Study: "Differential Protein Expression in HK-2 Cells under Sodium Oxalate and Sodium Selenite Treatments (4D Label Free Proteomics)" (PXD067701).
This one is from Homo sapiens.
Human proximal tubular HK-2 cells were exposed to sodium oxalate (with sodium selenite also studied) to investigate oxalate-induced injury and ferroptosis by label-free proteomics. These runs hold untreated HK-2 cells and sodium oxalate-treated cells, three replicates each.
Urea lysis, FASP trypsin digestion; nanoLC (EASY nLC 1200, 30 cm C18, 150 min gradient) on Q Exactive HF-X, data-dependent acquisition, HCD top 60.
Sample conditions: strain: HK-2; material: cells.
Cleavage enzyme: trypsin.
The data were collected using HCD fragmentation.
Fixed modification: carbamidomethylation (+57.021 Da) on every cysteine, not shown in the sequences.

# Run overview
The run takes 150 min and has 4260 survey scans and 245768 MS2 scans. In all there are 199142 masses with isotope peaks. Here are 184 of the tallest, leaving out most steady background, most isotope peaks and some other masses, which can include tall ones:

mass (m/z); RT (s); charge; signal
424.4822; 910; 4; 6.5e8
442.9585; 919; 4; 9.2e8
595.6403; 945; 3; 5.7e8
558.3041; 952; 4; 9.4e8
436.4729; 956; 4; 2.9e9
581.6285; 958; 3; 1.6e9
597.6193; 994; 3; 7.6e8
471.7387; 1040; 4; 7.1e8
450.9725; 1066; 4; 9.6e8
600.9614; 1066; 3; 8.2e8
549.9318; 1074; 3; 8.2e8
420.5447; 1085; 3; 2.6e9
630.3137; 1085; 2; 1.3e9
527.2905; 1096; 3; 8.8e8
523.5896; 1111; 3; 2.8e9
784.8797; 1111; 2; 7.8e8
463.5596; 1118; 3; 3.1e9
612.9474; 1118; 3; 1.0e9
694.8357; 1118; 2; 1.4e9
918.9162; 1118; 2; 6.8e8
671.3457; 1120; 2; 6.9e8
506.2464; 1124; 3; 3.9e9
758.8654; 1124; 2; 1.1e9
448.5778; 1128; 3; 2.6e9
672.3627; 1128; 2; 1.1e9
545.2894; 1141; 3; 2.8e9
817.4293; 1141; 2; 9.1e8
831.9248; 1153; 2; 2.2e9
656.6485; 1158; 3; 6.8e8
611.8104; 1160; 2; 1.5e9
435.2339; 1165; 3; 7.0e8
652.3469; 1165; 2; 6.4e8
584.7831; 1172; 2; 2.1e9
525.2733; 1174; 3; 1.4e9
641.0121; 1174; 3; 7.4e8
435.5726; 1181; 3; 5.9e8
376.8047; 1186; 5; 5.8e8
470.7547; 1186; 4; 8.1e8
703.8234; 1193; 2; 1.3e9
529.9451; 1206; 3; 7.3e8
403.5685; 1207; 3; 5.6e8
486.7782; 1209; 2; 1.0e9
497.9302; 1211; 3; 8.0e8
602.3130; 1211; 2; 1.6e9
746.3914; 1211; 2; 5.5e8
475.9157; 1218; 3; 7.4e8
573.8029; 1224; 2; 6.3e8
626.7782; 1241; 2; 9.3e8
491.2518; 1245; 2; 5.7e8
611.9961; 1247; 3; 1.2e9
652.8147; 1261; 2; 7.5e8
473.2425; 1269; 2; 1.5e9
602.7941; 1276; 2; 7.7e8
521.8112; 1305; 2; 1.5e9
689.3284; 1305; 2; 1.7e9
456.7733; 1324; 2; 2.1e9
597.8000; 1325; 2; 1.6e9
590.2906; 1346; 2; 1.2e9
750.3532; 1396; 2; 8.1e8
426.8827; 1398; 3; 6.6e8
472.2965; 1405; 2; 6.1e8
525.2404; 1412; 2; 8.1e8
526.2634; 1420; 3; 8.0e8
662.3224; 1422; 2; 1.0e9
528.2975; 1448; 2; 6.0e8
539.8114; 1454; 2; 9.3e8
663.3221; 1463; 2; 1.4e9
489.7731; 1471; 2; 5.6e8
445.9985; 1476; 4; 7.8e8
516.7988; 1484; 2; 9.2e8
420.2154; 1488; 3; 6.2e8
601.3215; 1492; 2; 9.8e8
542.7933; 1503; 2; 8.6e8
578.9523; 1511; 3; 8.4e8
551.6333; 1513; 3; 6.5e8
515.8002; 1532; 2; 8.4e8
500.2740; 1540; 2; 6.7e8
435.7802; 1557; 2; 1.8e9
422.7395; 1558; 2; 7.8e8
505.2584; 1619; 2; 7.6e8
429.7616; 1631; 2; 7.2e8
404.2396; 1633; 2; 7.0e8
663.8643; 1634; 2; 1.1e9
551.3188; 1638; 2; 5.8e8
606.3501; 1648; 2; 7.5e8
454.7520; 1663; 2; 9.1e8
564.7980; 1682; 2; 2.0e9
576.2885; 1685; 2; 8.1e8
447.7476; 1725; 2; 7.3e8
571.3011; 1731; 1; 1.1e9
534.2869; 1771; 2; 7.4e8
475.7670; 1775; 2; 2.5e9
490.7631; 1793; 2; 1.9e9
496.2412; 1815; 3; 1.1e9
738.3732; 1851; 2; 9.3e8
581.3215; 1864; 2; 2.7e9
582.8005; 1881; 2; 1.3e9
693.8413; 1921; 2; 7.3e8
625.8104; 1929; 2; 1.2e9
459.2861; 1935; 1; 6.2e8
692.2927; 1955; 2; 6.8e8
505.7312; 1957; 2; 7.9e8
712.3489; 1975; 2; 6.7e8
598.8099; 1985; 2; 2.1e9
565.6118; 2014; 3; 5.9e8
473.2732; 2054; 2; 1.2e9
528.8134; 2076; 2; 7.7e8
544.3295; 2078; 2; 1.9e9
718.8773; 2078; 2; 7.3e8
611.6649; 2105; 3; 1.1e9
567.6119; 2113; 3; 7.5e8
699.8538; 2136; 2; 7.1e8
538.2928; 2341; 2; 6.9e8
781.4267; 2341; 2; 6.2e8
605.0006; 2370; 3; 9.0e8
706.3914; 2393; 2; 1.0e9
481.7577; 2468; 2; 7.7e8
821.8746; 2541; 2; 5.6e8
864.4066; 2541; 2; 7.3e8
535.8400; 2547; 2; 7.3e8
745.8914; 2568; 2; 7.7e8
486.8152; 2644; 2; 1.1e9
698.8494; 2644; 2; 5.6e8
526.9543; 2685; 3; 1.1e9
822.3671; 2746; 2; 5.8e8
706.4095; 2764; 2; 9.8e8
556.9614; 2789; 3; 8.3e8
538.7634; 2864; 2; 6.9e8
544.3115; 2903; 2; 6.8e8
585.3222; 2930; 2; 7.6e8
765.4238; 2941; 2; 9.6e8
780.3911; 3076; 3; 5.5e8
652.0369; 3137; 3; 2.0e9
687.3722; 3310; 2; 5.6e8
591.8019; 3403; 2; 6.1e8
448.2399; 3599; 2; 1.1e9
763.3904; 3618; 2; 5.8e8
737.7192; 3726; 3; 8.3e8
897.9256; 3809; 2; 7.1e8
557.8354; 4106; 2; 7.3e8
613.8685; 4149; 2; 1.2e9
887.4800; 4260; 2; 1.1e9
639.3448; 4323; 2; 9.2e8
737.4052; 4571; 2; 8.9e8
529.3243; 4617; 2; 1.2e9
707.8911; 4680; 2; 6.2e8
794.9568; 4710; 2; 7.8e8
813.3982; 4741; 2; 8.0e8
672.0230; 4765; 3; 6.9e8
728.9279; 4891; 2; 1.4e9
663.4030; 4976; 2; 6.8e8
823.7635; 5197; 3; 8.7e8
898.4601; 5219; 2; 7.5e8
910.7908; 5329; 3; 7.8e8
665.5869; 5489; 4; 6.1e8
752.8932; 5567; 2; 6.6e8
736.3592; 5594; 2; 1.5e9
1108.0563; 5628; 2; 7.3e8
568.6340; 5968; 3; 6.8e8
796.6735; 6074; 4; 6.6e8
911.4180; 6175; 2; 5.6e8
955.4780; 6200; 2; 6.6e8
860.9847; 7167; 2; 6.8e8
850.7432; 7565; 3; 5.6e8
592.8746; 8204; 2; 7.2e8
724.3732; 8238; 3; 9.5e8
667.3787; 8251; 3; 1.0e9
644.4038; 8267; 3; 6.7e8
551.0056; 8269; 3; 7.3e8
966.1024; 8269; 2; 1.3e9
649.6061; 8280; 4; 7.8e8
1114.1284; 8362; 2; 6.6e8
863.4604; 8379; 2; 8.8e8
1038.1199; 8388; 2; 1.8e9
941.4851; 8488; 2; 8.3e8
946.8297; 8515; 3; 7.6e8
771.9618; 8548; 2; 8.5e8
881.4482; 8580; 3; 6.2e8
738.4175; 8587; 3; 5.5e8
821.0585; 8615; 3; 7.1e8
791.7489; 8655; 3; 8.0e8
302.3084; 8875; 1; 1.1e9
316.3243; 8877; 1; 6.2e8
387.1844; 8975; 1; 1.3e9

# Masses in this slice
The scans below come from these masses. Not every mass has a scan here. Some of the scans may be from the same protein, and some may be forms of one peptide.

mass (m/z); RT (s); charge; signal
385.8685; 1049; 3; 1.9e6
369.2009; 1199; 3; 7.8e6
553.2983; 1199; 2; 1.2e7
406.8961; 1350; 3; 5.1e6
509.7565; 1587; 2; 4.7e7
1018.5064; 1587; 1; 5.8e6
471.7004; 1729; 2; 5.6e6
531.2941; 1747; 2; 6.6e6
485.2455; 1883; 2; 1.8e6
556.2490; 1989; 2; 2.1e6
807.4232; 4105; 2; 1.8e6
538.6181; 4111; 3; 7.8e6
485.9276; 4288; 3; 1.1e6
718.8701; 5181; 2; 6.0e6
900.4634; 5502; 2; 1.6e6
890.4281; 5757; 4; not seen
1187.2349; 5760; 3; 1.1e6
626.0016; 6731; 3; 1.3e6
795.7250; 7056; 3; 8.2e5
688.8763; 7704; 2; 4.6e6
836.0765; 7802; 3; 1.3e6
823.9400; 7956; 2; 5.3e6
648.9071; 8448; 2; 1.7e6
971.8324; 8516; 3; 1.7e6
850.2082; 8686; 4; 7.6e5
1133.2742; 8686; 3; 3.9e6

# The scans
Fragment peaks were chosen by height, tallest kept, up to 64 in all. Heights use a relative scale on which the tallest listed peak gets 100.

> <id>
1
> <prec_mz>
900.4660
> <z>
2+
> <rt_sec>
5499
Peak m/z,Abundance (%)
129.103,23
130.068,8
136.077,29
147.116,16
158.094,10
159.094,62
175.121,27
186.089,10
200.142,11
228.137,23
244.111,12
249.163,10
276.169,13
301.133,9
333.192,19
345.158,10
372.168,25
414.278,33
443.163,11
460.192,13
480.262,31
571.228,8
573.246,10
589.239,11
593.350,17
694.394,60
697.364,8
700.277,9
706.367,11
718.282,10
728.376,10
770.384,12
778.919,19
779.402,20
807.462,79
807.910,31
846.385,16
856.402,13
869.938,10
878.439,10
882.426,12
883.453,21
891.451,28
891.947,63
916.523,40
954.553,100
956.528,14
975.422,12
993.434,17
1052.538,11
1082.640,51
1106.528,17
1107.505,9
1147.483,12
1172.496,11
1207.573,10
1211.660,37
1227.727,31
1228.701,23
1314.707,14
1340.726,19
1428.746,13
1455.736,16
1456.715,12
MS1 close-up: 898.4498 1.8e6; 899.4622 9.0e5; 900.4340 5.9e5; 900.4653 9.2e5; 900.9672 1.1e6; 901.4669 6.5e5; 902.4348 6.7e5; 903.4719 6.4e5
Candidate: WGTDEEKFITIFGTR
Posterior probability: 99%
What each peak is:
| m/z | ion |
|---|---|
| 158.094 | y1-NH3 |
| 159.094 | immonium W |
| 175.121 | y1 |
| 244.111 | b2 |
| 276.169 | y2 |
| 333.192 | y3 |
| 345.158 | b3 |
| 460.192 | b4 |
| 480.262 | y4 |
| 571.228 | b5-H2O |
| 589.239 | b5 |
| 593.350 | y5 |
| 694.394 | y6 |
| 700.277 | b6-H2O |
| 718.282 | b6 |
| 728.376 | y12^2 |
| 770.384 | y13-NH3^2 |
| 778.919 | y13^2 |
| 807.462 | y7 |
| 846.385 | b7 |
| 891.451 | precursor-H2O^2 |
| 891.947 | precursor-NH3^2 |
| 954.553 | y8 |
| 975.422 | b8-H2O |
| 993.434 | b8 |
| 1082.640 | y9 |
| 1106.528 | b9 |
| 1207.573 | b10 |
| 1211.660 | y10 |
| 1340.726 | y11 |
| 1455.736 | y12 |

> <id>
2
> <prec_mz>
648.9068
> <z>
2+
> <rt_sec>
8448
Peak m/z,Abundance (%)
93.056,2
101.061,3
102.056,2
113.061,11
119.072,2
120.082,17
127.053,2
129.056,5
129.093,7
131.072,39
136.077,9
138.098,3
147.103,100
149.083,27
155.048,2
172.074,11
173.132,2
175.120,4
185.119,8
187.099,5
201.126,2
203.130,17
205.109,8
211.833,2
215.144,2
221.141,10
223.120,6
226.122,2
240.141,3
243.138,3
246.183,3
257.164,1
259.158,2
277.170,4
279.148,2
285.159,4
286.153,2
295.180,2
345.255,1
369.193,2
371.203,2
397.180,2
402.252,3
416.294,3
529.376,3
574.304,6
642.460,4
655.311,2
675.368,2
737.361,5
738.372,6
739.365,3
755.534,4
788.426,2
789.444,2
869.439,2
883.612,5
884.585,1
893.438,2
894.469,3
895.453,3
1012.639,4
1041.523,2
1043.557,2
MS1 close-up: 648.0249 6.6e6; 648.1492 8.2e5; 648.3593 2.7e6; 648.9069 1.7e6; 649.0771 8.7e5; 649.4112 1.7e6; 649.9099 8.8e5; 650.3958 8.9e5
Candidate: GNLEQLLLAVVK
Posterior probability: 90%
What each peak is:
| m/z | ion |
|---|---|
| 102.056 | immonium E |
| 155.048 | b2-NH3 |
| 172.074 | b2 |
| 246.183 | y2 |
| 257.164 | a3 |
| 285.159 | b3 |
| 345.255 | y3 |
| 397.180 | b4-NH3 |
| 416.294 | y4 |
| 529.376 | y5 |
| 642.460 | y6 |
| 755.534 | y7 |
| 883.612 | y8 |
| 1012.639 | y9 |

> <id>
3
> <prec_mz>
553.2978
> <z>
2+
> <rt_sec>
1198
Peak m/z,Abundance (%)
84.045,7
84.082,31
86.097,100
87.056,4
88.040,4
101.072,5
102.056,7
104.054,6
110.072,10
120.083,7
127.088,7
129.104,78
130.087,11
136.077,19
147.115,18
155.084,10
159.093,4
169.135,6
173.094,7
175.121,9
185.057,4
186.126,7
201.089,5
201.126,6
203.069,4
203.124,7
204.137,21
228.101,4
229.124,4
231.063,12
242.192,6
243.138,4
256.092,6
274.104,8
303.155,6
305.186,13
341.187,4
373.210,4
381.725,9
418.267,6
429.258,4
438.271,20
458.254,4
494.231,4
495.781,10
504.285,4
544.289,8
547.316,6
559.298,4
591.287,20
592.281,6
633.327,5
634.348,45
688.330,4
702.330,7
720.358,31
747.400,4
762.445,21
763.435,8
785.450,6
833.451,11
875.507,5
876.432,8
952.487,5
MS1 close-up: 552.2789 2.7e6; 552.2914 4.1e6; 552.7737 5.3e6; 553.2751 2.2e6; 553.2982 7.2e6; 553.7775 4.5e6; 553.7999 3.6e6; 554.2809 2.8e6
Candidate: DDLKSELTGK
Posterior probability: 99%
What each peak is:
| m/z | ion |
|---|---|
| 84.045 | immonium E-H2O |
| 84.082 | immonium K-NH3 |
| 86.097 | immonium L/I |
| 88.040 | a1 |
| 102.056 | immonium E |
| 129.104 | y1-H2O |
| 130.087 | y1-NH3 |
| 147.115 | y1 |
| 186.126 | y2-H2O |
| 203.069 | a2 |
| 204.137 | y2 |
| 231.063 | b2 |
| 242.192 | int LK |
| 243.138 | int EL |
| 305.186 | y3 |
| 373.210 | y7-NH3^2 |
| 381.725 | y7^2 |
| 418.267 | y4 |
| 429.258 | y8-H2O^2 |
| 438.271 | y8^2 |
| 495.781 | y9^2 |
| 544.289 | precursor-H2O^2 |
| 547.316 | y5 |
| 634.348 | y6 |
| 688.330 | b6 |
| 762.445 | y7 |

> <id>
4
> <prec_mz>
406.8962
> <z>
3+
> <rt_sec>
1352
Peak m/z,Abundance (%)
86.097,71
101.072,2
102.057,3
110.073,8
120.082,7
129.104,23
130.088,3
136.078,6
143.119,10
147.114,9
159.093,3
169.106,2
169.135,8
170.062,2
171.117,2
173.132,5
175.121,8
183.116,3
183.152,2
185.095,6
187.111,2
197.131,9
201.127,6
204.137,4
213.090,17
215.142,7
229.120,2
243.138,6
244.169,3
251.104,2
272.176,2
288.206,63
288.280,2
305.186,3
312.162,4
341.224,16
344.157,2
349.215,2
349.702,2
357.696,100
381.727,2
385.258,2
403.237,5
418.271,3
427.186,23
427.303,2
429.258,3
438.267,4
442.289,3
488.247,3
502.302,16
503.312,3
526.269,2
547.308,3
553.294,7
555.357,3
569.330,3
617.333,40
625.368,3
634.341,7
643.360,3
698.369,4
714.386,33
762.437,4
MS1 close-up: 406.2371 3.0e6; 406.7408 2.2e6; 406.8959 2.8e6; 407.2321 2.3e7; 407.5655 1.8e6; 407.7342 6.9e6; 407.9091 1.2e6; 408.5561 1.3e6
Compared with scan 3, this peptide measures about 113.09 Da heavier. The peaks in common include that scan's y2, y3, y4, y5, y6, y7, y7^2 and y8^2.
Candidate: LDDLKSELTGK
Posterior probability: 99%
What each peak is:
| m/z | ion |
|---|---|
| 86.097 | immonium L/I |
| 102.057 | immonium E |
| 129.104 | y1-H2O |
| 130.088 | y1-NH3 |
| 147.114 | y1 |
| 187.111 | y2-NH3 |
| 201.127 | a2 |
| 204.137 | y2 |
| 229.120 | b2 |
| 305.186 | y3 |
| 381.727 | y7^2 |
| 418.271 | y4 |
| 429.258 | y8-H2O^2 |
| 438.267 | y8^2 |
| 547.308 | y5 |
| 553.294 | y10^2 |
| 634.341 | y6 |
| 762.437 | y7 |

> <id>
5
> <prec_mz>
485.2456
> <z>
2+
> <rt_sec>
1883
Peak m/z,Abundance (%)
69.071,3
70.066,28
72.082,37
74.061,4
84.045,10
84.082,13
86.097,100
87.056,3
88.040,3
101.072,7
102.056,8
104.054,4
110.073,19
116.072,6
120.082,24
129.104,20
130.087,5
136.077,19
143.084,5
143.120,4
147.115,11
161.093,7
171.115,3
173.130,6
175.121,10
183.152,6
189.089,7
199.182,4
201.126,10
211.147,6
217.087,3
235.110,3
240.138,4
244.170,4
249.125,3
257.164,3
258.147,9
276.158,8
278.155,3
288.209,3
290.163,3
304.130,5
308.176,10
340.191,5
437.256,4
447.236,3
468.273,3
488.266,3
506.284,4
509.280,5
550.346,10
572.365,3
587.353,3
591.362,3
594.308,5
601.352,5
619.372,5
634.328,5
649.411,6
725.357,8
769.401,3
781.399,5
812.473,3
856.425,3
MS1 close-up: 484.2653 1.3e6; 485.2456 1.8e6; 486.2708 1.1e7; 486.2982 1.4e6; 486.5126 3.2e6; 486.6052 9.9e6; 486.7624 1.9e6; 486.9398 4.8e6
Candidate: STFDLQMK
Posterior probability: 50%
What each peak is:
| m/z | ion |
|---|---|
| 74.061 | immonium T |
| 84.045 | immonium Q-NH3 |
| 84.082 | immonium K-NH3 |
| 86.097 | immonium L/I |
| 88.040 | immonium D |
| 101.072 | immonium Q |
| 104.054 | immonium M |
| 120.082 | immonium F |
| 129.104 | y1-H2O |
| 130.087 | y1-NH3 |
| 147.115 | y1 |
| 161.093 | a2 |
| 189.089 | b2 |
| 278.155 | y2 |
| 634.328 | y5 |
| 781.399 | y6 |

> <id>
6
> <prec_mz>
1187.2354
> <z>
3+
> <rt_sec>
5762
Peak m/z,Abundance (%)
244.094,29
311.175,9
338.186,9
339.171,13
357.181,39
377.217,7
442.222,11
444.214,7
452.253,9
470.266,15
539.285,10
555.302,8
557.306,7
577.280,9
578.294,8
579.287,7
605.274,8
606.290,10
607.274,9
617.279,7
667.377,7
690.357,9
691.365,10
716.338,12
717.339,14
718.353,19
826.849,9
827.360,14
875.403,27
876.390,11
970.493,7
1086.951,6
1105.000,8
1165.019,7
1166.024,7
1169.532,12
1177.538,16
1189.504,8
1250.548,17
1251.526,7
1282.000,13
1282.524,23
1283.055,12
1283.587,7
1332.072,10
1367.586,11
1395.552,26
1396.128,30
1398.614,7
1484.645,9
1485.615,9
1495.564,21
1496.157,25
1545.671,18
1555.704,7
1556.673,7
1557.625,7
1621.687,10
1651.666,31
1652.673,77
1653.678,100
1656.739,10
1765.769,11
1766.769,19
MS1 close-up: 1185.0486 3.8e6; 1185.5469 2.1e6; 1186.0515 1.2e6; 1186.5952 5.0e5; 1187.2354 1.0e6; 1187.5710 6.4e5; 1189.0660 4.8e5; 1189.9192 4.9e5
Candidate: ENILVSLGAVGEGFHN[+0.9840]YHHSFPYDYSASEYR
Posterior probability: 70%
What each peak is:
| m/z | ion |
|---|---|
| 244.094 | b2 |
| 338.186 | y2 |
| 339.171 | b3-H2O |
| 357.181 | b3 |
| 452.253 | b4-H2O |
| 470.266 | b4 |
| 607.274 | y5-H2O |
| 875.403 | y7 |
| 1189.504 | y19^2 |
| 1250.548 | y10 |
| 1282.524 | y21^2 |
| 1332.072 | y22^2 |
| 1367.586 | y23^2 |
| 1396.128 | y24^2 |
| 1484.645 | y12 |
| 1496.157 | y26^2 |
| 1545.671 | y27^2 |
| 1621.687 | y13 |

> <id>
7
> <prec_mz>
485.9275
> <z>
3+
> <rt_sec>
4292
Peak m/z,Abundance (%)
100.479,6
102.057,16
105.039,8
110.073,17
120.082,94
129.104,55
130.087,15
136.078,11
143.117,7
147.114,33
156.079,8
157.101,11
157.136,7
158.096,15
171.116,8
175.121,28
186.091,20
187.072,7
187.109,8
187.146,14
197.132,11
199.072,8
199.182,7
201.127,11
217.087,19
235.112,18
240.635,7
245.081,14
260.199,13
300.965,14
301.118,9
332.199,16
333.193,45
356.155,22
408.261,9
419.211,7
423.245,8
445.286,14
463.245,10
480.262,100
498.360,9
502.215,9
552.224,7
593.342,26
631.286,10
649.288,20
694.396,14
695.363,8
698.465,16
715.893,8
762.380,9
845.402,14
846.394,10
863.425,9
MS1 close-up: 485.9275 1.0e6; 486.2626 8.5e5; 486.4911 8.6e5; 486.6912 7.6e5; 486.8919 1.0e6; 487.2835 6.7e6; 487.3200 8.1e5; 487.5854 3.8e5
Compared with scan 1, the neutral mass is about 344.16 Da lighter. Shared peaks include that scan's y1, y3, y4, y5 and y6. Shifted by that mass: scan 1's b5 to 245.081 (b2 here), b8 to 649.288 (b5 here), b9 to 762.380 (b6 here), b10 to 863.425 (b7 here).
Candidate: DEEKFITIFGTR
Posterior probability: 99%
What each peak is:
| m/z | ion |
|---|---|
| 102.057 | immonium E |
| 120.082 | immonium F |
| 158.096 | y1-NH3 |
| 175.121 | y1 |
| 217.087 | a2 |
| 240.635 | y4^2 |
| 245.081 | b2 |
| 333.193 | y3 |
| 480.262 | y4 |
| 593.342 | y5 |
| 631.286 | b5-H2O |
| 649.288 | b5 |
| 694.396 | y6 |
| 762.380 | b6 |
| 846.394 | b7-NH3 |
| 863.425 | b7 |

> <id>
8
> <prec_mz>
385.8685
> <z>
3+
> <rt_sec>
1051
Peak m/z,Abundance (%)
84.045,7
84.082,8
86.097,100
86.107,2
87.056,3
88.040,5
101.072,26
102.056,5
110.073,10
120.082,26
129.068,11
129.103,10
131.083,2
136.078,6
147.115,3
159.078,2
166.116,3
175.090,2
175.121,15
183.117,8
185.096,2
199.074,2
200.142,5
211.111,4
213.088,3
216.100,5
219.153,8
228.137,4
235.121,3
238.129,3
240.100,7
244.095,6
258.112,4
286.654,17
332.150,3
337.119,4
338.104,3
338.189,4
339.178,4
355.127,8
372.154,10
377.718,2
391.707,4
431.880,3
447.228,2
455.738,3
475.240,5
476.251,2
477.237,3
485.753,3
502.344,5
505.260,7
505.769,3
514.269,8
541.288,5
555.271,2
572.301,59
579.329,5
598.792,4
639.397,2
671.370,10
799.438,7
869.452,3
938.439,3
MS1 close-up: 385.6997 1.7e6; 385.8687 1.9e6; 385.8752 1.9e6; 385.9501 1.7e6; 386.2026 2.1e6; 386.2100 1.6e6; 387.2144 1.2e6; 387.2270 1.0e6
Candidate: GAGTDDHTLIR
Posterior probability: 99%
What each peak is:
| m/z | ion |
|---|---|
| 86.097 | immonium L/I |
| 88.040 | immonium D |
| 101.072 | a2 |
| 110.073 | immonium H |
| 129.068 | b2 |
| 175.121 | y1 |
| 377.718 | y6^2 |
| 477.237 | y8-NH3^2 |
| 485.753 | y8^2 |
| 502.344 | y4 |
| 505.260 | y9-H2O^2 |
| 514.269 | y9^2 |
| 639.397 | y5 |
| 869.452 | y7 |

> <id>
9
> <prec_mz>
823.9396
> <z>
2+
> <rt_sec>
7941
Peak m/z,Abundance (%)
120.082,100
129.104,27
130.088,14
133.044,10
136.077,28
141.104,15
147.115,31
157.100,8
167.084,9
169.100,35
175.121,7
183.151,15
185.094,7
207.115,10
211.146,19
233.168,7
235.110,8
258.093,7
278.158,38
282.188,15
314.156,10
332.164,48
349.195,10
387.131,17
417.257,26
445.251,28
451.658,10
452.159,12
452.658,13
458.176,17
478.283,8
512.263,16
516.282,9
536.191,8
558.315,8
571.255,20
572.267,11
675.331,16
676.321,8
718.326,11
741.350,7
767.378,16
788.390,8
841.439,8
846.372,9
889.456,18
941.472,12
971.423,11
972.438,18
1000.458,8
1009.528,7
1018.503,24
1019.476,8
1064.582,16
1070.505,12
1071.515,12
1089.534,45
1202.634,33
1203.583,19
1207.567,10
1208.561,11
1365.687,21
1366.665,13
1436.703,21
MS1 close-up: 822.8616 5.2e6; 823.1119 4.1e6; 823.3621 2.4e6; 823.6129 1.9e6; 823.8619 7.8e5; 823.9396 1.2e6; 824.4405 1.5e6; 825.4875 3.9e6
Candidate: IPAYLAETLYYAMK
Posterior probability: 99%
What each peak is:
| m/z | ion |
|---|---|
| 129.104 | y1-H2O |
| 130.088 | y1-NH3 |
| 136.077 | immonium Y |
| 141.104 | int PA-CO |
| 147.115 | y1 |
| 169.100 | int PA |
| 183.151 | a2 |
| 207.115 | int AY-CO |
| 211.146 | b2 |
| 235.110 | int AY |
| 278.158 | y2 |
| 282.188 | b3 |
| 332.164 | y3-NH3 |
| 349.195 | y3 |
| 417.257 | a4 |
| 445.251 | b4 |
| 512.263 | y4 |
| 675.331 | y5 |
| 767.378 | y13^2 |
| 788.390 | y6 |
| 841.439 | b8-H2O |
| 889.456 | y7 |
| 1018.503 | y8 |
| 1071.515 | y9-H2O |
| 1089.534 | y9 |
| 1202.634 | y10 |
| 1365.687 | y11 |
| 1436.703 | y12 |

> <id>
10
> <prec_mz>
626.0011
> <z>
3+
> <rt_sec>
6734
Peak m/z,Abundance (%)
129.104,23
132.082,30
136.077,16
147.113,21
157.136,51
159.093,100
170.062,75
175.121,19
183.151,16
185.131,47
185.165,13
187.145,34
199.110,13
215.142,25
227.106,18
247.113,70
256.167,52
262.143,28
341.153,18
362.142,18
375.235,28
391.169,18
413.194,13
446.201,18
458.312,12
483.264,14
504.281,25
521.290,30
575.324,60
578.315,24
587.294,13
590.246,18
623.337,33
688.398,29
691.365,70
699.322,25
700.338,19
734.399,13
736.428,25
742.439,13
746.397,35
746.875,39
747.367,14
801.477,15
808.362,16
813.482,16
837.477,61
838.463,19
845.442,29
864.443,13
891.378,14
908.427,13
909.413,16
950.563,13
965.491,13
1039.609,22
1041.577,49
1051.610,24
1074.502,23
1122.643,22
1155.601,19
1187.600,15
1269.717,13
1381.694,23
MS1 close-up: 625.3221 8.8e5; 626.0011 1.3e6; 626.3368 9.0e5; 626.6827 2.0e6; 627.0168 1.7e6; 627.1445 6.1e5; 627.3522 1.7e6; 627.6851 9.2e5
Candidate: WPEGHFATITLTFIDK
Posterior probability: 99%
What each peak is:
| m/z | ion |
|---|---|
| 129.104 | y1-H2O |
| 147.113 | y1 |
| 159.093 | immonium W |
| 262.143 | y2 |
| 413.194 | b7^2 |
| 504.281 | y4-H2O |
| 623.337 | y5 |
| 736.428 | y6 |
| 837.477 | y7 |
| 845.442 | y15^2 |
| 908.427 | b8-H2O |
| 950.563 | y8 |
| 1051.610 | y9 |
| 1122.643 | y10 |
| 1269.717 | y11 |

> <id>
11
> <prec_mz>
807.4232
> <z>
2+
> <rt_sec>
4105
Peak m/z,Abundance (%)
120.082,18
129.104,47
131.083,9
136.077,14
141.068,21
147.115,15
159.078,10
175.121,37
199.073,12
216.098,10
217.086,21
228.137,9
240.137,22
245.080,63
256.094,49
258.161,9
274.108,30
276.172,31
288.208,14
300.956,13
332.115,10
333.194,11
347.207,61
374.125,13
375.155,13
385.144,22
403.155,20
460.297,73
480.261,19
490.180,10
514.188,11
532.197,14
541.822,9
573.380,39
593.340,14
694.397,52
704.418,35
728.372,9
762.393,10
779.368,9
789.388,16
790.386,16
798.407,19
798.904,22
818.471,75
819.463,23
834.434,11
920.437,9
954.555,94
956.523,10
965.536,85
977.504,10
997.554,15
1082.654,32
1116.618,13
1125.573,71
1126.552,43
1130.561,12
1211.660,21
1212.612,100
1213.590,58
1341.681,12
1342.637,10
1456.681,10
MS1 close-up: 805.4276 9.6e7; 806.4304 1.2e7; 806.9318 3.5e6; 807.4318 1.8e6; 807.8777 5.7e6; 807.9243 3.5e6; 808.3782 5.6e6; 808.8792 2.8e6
Against scan 7, the neutral mass is about 158.07 Da heavier. Shared peaks include scan 7's y1, y3, y4, y5 and y6. Moved by the same mass: that scan's b2 to 403.155 (b4 here), b6 to 920.437 (b8 here).
Candidate: GTDEEKFITIFGTR
Posterior probability: 99%
What each peak is:
| m/z | ion |
|---|---|
| 120.082 | immonium F |
| 131.083 | a2 |
| 141.068 | b2-H2O |
| 159.078 | b2 |
| 175.121 | y1 |
| 256.094 | b3-H2O |
| 258.161 | y2-H2O |
| 274.108 | b3 |
| 276.172 | y2 |
| 333.194 | y3 |
| 374.125 | int DEE |
| 375.155 | a4 |
| 385.144 | b4-H2O |
| 403.155 | b4 |
| 480.261 | y4 |
| 514.188 | b5-H2O |
| 532.197 | b5 |
| 541.822 | y9^2 |
| 593.340 | y5 |
| 694.397 | y6 |
| 728.372 | y12^2 |
| 798.407 | precursor-H2O^2 |
| 798.904 | precursor-NH3^2 |
| 920.437 | b8 |
| 954.555 | y8 |
| 1082.654 | y9 |
| 1211.660 | y10 |

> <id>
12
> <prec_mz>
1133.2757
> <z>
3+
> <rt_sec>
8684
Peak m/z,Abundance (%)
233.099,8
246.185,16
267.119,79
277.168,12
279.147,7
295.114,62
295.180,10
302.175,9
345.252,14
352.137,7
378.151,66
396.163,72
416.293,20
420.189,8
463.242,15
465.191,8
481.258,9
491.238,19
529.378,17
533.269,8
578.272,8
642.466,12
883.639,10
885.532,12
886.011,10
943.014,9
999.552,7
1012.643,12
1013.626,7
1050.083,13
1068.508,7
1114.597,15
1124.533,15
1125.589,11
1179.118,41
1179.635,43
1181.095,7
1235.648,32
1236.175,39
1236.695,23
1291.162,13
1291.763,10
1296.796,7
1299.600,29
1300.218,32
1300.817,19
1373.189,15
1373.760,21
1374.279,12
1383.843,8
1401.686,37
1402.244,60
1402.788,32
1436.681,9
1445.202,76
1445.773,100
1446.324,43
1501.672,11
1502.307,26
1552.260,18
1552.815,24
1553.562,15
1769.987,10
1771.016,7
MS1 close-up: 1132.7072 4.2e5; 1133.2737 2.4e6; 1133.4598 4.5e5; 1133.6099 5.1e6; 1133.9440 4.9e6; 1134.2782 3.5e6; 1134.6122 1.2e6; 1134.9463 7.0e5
Relative to scan 2, this peptide measures about 2101.01 Da heavier. Recurring here: that scan's y2, y3, y4, y5, y6 and y9.
Candidate: YMTISGFQIEETIDRETSGNLEQLLLAVVK
Posterior probability: 99%
What each peak is:
| m/z | ion |
|---|---|
| 246.185 | y2 |
| 267.119 | a2 |
| 295.114 | b2 |
| 302.175 | int TIS |
| 345.252 | y3 |
| 378.151 | b3-H2O |
| 396.163 | b3 |
| 416.293 | y4 |
| 420.189 | int SGFQ |
| 491.238 | b4-H2O |
| 529.378 | y5 |
| 578.272 | b5-H2O |
| 642.466 | y6 |
| 885.532 | y16^2 |
| 943.014 | y17^2 |
| 999.552 | y18^2 |
| 1012.643 | y9 |
| 1050.083 | y19^2 |
| 1114.597 | y20^2 |
| 1179.118 | y21^2 |
| 1296.796 | y12 |
| 1299.600 | b11 |
| 1383.843 | y13 |
| 1769.987 | y16 |

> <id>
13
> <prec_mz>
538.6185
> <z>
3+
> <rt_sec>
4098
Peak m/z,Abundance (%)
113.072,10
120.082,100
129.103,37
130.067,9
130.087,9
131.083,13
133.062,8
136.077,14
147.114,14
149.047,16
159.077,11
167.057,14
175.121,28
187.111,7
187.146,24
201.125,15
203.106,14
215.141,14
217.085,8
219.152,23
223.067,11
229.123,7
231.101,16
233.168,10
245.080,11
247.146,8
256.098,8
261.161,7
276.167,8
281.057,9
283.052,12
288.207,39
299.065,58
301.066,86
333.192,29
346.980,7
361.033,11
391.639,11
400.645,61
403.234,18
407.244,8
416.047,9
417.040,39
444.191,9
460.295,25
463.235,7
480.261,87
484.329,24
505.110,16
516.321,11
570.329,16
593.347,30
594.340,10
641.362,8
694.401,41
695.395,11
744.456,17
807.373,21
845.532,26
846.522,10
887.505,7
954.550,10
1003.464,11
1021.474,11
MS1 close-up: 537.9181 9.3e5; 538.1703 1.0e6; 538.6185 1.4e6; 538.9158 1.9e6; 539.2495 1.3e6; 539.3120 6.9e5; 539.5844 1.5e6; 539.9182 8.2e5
The same neutral mass as scan 11, at another charge and at about the same time. Shared peaks include that scan's b2, y1, y2, y3, y4, y5, y6 and y8.
Candidate: GTDEEKFITIFGTR
Posterior probability: 99%
What each peak is:
| m/z | ion |
|---|---|
| 120.082 | immonium F |
| 131.083 | a2 |
| 159.077 | b2 |
| 175.121 | y1 |
| 256.098 | b3-H2O |
| 276.167 | y2 |
| 333.192 | y3 |
| 463.235 | y4-NH3 |
| 480.261 | y4 |
| 593.347 | y5 |
| 694.401 | y6 |
| 807.373 | b7 |
| 954.550 | y8 |

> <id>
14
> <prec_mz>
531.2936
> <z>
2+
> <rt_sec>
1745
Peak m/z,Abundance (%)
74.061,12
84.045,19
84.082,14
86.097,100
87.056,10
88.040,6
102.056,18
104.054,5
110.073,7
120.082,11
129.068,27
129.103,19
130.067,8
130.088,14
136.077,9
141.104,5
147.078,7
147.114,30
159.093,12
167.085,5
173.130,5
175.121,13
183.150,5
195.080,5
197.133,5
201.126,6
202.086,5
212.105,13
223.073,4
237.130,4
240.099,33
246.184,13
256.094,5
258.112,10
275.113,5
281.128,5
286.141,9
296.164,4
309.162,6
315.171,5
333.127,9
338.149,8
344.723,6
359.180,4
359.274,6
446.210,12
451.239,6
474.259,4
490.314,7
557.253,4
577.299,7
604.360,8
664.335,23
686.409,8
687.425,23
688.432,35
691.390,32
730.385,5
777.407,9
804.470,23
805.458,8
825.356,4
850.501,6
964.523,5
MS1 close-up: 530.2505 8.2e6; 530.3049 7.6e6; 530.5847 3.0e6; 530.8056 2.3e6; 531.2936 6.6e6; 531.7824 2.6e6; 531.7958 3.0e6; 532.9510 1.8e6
Candidate: EQLSNMIVK
Posterior probability: 99%
What each peak is:
| m/z | ion |
|---|---|
| 84.045 | immonium E-H2O |
| 84.082 | immonium K-NH3 |
| 86.097 | immonium L/I |
| 87.056 | immonium N |
| 102.056 | a1 |
| 104.054 | immonium M |
| 129.103 | y1-H2O |
| 130.088 | y1-NH3 |
| 147.114 | y1 |
| 240.099 | b2-H2O |
| 246.184 | y2 |
| 258.112 | b2 |
| 315.171 | int LSN |
| 333.127 | int SNM |
| 359.180 | int NMI |
| 359.274 | y3 |
| 446.210 | int LSNM |
| 490.314 | y4 |
| 604.360 | y5 |
| 691.390 | y6 |
| 804.470 | y7 |

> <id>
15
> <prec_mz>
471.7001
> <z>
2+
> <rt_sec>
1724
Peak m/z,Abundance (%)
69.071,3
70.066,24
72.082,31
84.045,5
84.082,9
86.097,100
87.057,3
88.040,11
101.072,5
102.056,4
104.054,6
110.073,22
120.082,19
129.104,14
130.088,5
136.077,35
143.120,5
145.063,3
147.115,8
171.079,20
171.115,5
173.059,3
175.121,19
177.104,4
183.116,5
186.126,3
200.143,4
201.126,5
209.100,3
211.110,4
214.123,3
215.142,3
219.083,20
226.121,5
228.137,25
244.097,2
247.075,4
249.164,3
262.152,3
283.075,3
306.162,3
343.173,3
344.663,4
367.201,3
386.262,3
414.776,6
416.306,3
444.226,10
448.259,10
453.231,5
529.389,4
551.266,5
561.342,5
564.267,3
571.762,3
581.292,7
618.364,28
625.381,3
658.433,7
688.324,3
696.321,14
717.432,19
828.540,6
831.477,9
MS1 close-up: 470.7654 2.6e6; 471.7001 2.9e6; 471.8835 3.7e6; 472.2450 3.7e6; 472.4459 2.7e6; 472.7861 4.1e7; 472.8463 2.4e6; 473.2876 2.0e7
Candidate: DMDQFMR
Posterior probability: 85%
What each peak is:
| m/z | ion |
|---|---|
| 84.045 | immonium Q-NH3 |
| 88.040 | a1 |
| 101.072 | immonium Q |
| 104.054 | immonium M |
| 120.082 | immonium F |
| 175.121 | y1 |
| 219.083 | a2 |
| 247.075 | b2 |
| 306.162 | y2 |
| 453.231 | y3 |
| 564.267 | y4-NH3 |
| 581.292 | y4 |
| 696.321 | y5 |

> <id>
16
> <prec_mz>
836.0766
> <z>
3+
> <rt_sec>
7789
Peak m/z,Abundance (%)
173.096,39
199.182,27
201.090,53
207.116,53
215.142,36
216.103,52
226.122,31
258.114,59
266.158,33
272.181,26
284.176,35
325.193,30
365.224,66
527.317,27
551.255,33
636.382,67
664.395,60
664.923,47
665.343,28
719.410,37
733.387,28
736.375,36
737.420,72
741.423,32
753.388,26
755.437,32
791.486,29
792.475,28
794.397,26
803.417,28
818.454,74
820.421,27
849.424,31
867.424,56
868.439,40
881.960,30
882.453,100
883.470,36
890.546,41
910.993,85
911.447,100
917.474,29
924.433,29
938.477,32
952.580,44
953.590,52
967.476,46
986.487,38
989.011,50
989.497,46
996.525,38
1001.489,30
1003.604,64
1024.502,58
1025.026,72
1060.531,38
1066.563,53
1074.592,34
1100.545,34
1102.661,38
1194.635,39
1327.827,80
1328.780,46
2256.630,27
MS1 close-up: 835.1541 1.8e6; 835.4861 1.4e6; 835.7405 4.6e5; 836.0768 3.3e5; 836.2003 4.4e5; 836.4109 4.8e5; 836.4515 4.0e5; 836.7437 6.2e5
Candidate: AEGEWLSFDVTDAVHEWLHHK
Posterior probability: 90%
What each peak is:
| m/z | ion |
|---|---|
| 201.090 | b2 |
| 284.176 | y2 |
| 736.375 | y12^2 |
| 849.424 | y6 |
| 867.424 | y14^2 |
| 967.476 | y16^2 |
| 986.487 | y7 |
| 1060.531 | y17^2 |

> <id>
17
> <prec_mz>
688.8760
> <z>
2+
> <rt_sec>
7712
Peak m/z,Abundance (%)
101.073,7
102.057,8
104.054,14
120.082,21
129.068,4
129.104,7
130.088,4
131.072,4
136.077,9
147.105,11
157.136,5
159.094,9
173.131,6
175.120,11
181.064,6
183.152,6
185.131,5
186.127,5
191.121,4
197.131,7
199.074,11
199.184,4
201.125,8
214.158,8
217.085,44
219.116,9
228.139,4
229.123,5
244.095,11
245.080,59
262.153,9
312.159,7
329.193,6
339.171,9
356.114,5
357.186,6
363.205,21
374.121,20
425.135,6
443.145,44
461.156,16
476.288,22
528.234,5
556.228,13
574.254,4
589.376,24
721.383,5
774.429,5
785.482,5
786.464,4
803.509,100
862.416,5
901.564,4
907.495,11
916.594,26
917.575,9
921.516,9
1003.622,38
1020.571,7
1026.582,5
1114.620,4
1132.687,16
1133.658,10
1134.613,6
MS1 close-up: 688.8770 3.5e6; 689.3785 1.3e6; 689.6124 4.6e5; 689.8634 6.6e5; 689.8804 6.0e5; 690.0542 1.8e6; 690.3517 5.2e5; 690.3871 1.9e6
Candidate: DEESILTLLTSR
Posterior probability: 99%
What each peak is:
| m/z | ion |
|---|---|
| 102.057 | immonium E |
| 173.131 | int SI-CO |
| 175.120 | y1 |
| 201.125 | int SI |
| 217.085 | a2 |
| 245.080 | b2 |
| 262.153 | y2 |
| 356.114 | b3-H2O |
| 363.205 | y3 |
| 374.121 | b3 |
| 443.145 | b4-H2O |
| 461.156 | b4 |
| 476.288 | y4 |
| 556.228 | b5-H2O |
| 589.376 | y5 |
| 785.482 | y7-H2O |
| 786.464 | y7-NH3 |
| 803.509 | y7 |
| 916.594 | y8 |
| 1003.622 | y9 |
| 1132.687 | y10 |

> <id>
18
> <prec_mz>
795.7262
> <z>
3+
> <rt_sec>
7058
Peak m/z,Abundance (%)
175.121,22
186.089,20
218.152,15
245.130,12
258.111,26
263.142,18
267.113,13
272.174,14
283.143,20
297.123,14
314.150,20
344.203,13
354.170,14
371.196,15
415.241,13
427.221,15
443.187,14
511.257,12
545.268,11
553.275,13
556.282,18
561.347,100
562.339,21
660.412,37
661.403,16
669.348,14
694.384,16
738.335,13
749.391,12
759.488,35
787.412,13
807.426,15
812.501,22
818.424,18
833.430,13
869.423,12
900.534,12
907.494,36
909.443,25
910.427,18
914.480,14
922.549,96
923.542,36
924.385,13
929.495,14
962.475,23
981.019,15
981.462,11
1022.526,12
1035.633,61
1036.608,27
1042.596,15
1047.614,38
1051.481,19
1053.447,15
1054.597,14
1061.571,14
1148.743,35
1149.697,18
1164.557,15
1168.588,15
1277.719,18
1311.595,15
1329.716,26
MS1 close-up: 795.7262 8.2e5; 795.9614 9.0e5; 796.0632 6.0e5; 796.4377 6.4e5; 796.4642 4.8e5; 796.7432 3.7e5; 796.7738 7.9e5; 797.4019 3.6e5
Candidate: EHQGIFTFLCEICFDSKPR with an M+1 precursor
Posterior probability: 55%
What each peak is:
| m/z | ion |
|---|---|
| 175.121 | y1 |
| 267.113 | b2 |
| 272.174 | y2 |
| 283.143 | b5^2 |
| 749.391 | y6 |
| 909.443 | y7 |
| 910.427 | y14^2 |
| 1022.526 | y8 |
| 1311.595 | y10 |

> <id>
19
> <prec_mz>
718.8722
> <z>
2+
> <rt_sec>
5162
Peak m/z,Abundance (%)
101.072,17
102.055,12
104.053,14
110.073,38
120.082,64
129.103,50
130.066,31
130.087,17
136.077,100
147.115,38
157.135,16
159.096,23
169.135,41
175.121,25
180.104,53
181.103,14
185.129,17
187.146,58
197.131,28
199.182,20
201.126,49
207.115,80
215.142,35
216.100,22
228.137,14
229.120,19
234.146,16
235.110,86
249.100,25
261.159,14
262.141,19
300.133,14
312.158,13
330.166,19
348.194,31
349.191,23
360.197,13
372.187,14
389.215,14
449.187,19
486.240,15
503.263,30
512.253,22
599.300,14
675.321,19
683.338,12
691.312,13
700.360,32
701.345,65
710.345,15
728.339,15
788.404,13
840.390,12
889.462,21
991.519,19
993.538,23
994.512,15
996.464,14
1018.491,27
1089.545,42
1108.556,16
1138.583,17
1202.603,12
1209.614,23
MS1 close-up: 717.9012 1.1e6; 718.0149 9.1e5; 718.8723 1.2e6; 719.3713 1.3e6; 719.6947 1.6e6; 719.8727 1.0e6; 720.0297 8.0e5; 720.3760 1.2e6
Against scan 9, this peptide measures about 210.13 Da lighter. The peaks in common include that scan's y1, y3, y4, y5, y6, y7, y8 and y9. Shifted by that mass: scan 9's b4 to 235.110 (b2 here).
Candidate: AYLAETLYYAMK
Posterior probability: 99%
What each peak is:
| m/z | ion |
|---|---|
| 102.055 | immonium E |
| 104.053 | immonium M |
| 129.103 | y1-H2O |
| 130.087 | y1-NH3 |
| 136.077 | immonium Y |
| 147.115 | y1 |
| 207.115 | a2 |
| 235.110 | b2 |
| 348.194 | b3 |
| 349.191 | y3 |
| 512.253 | y4 |
| 675.321 | y5 |
| 683.338 | y11^2 |
| 710.345 | precursor-NH3^2 |
| 788.404 | y6 |
| 889.462 | y7 |
| 1018.491 | y8 |
| 1089.545 | y9 |
| 1202.603 | y10 |

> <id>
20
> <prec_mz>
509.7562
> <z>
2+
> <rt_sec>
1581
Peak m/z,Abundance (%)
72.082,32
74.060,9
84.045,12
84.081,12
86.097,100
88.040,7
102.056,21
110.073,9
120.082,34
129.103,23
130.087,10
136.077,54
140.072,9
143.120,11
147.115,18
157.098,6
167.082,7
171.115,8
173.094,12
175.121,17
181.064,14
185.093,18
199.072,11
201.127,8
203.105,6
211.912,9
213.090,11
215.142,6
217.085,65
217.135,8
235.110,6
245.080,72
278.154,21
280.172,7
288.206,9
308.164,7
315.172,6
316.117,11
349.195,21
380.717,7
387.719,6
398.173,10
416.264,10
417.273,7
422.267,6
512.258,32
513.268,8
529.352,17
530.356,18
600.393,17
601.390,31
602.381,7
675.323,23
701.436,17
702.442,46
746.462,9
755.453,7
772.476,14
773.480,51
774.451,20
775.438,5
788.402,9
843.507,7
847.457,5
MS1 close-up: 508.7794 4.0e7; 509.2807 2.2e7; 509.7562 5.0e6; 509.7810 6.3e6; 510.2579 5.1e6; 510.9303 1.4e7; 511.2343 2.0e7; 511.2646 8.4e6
Relative to scan 19, the neutral mass is about 418.23 Da lighter. The peaks in common include scan 19's y1, y3, y4, y5 and y6.
Candidate: ETLYYAMK
Posterior probability: 99%
What each peak is:
| m/z | ion |
|---|---|
| 74.060 | immonium T |
| 84.045 | immonium E-H2O |
| 84.081 | immonium K-NH3 |
| 86.097 | immonium L/I |
| 102.056 | a1 |
| 129.103 | y1-H2O |
| 130.087 | y1-NH3 |
| 136.077 | immonium Y |
| 147.115 | y1 |
| 203.105 | a2 |
| 213.090 | b2-H2O |
| 278.154 | y2 |
| 349.195 | y3 |
| 398.173 | int YYA |
| 512.258 | y4 |
| 675.323 | y5 |
| 788.402 | y6 |

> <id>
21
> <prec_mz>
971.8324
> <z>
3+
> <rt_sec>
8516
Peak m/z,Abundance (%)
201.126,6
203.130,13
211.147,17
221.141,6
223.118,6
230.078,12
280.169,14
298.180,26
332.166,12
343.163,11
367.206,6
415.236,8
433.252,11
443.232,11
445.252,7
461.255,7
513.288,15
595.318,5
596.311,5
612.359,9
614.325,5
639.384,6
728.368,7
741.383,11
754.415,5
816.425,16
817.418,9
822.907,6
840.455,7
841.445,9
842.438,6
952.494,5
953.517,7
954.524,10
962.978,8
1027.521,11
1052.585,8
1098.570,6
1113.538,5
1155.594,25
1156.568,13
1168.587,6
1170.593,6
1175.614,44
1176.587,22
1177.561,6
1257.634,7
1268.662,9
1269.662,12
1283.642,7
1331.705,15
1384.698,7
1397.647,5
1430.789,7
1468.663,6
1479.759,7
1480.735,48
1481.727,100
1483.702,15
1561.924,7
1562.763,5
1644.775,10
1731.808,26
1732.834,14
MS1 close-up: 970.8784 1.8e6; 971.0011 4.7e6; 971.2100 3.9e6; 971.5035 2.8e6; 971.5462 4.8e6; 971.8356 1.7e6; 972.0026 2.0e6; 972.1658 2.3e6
Candidate: unknown

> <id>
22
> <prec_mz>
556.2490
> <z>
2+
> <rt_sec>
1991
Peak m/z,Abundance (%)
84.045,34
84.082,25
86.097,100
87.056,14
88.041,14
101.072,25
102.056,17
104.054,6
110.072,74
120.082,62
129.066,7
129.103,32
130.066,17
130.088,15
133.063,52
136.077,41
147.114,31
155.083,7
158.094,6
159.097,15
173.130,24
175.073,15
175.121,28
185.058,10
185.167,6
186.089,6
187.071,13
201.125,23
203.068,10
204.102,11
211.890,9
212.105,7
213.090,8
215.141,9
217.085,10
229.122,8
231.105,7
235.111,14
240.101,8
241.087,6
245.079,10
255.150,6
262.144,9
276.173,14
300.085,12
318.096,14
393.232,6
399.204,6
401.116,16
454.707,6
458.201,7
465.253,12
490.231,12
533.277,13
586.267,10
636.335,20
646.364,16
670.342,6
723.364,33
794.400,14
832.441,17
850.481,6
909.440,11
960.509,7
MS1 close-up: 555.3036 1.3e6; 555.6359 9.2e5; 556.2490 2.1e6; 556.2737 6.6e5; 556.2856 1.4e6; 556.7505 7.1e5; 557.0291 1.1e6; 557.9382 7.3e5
Candidate: DSDASGWAFR
Posterior probability: 99%
What each peak is:
| m/z | ion |
|---|---|
| 88.041 | a1 |
| 120.082 | immonium F |
| 158.094 | y1-NH3 |
| 175.073 | a2 |
| 175.121 | y1 |
| 185.058 | b2-H2O |
| 203.068 | b2 |
| 300.085 | b3-H2O |
| 318.096 | b3 |
| 393.232 | y3 |
| 636.335 | y5 |
| 723.364 | y6 |
| 794.400 | y7 |
| 909.440 | y8 |

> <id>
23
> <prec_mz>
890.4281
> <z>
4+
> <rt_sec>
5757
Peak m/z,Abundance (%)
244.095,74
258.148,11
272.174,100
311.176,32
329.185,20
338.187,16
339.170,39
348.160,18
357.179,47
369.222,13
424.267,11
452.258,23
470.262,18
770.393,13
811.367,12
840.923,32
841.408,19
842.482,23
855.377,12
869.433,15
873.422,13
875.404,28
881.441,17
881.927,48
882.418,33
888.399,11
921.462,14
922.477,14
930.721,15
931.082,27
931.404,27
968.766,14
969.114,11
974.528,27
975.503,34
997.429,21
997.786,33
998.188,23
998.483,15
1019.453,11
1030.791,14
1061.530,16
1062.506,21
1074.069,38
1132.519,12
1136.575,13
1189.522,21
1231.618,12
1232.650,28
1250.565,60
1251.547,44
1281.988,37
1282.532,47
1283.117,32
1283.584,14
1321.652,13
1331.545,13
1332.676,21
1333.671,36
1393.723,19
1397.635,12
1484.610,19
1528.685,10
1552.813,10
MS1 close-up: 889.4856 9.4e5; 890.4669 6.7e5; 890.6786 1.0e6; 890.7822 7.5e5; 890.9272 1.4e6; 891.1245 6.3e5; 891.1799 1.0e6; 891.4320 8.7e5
Candidate: ENILVSLGAVGEGFHNYHHSFPYDYSASEYR
Posterior probability: 90%
What each peak is:
| m/z | ion |
|---|---|
| 244.095 | b2 |
| 258.148 | int SLG |
| 329.185 | a3 |
| 338.187 | y2 |
| 339.170 | b3-H2O |
| 348.160 | y6-NH3^2 |
| 357.179 | b3 |
| 452.258 | b4-H2O |
| 470.262 | b4 |
| 875.404 | y7 |
| 930.721 | y24^3 |
| 997.429 | y26^3 |
| 1484.610 | y12 |

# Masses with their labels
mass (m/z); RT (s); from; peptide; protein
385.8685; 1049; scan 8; GAGTDDHTLIR; ANXA5
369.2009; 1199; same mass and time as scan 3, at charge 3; DDLKSELTGK; ANXA5
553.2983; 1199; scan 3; DDLKSELTGK; ANXA5
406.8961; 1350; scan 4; LDDLKSELTGK; ANXA5
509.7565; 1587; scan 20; ETLYYAMK; ANXA5
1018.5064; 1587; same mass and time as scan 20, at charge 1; ETLYYAMK; ANXA5
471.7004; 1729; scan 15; DMDQFMR; TGFB2
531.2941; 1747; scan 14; EQLSNMIVK; TGFB2
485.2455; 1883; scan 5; STFDLQMK (uncertain); ZC3H7B, if the peptide is right
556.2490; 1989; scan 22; DSDASGWAFR; ZC3H7B
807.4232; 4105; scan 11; GTDEEKFITIFGTR; ANXA5
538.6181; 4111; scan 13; GTDEEKFITIFGTR; ANXA5
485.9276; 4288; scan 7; DEEKFITIFGTR; ANXA5
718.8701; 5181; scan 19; AYLAETLYYAMK; ANXA5
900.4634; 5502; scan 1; WGTDEEKFITIFGTR; ANXA5
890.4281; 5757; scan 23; ENILVSLGAVGEGFHNYHHSFPYDYSASEYR; SCD
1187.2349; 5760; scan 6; ENILVSLGAVGEGFHN[+0.9840]YHHSFPYDYSASEYR (uncertain); SCD, if the peptide is right
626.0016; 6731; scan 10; WPEGHFATITLTFIDK; AHSA1
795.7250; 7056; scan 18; EHQGIFTFLCEICFDSKPR with an M+1 precursor (uncertain); ZC3H7B, if the peptide is right
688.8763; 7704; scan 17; DEESILTLLTSR; ANXA5
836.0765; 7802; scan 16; AEGEWLSFDVTDAVHEWLHHK; TGFB2
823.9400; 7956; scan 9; IPAYLAETLYYAMK; ANXA5
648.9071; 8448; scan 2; GNLEQLLLAVVK; ANXA5
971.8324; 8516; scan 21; unlabelled; -
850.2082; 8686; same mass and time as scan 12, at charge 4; YMTISGFQIEETIDRETSGNLEQLLLAVVK; ANXA5
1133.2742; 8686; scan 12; YMTISGFQIEETIDRETSGNLEQLLLAVVK; ANXA5

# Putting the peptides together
- Scans 1, 2, 3, 4, 7, 8, 9, 11, 12, 13, 17, 19 and 20: 12 peptides of Annexin A5 (ANXA5, P08758). These scans cover residues 34-45, 66-76, 187-201, 213-242 and 247-271 of its 320 residues.
- Scans 14, 15 and 16: 3 peptides of Transforming growth factor beta-2 proprotein (TGFB2, P61812). These scans cover residues 28-34, 194-214 and 401-409 of its 414 residues.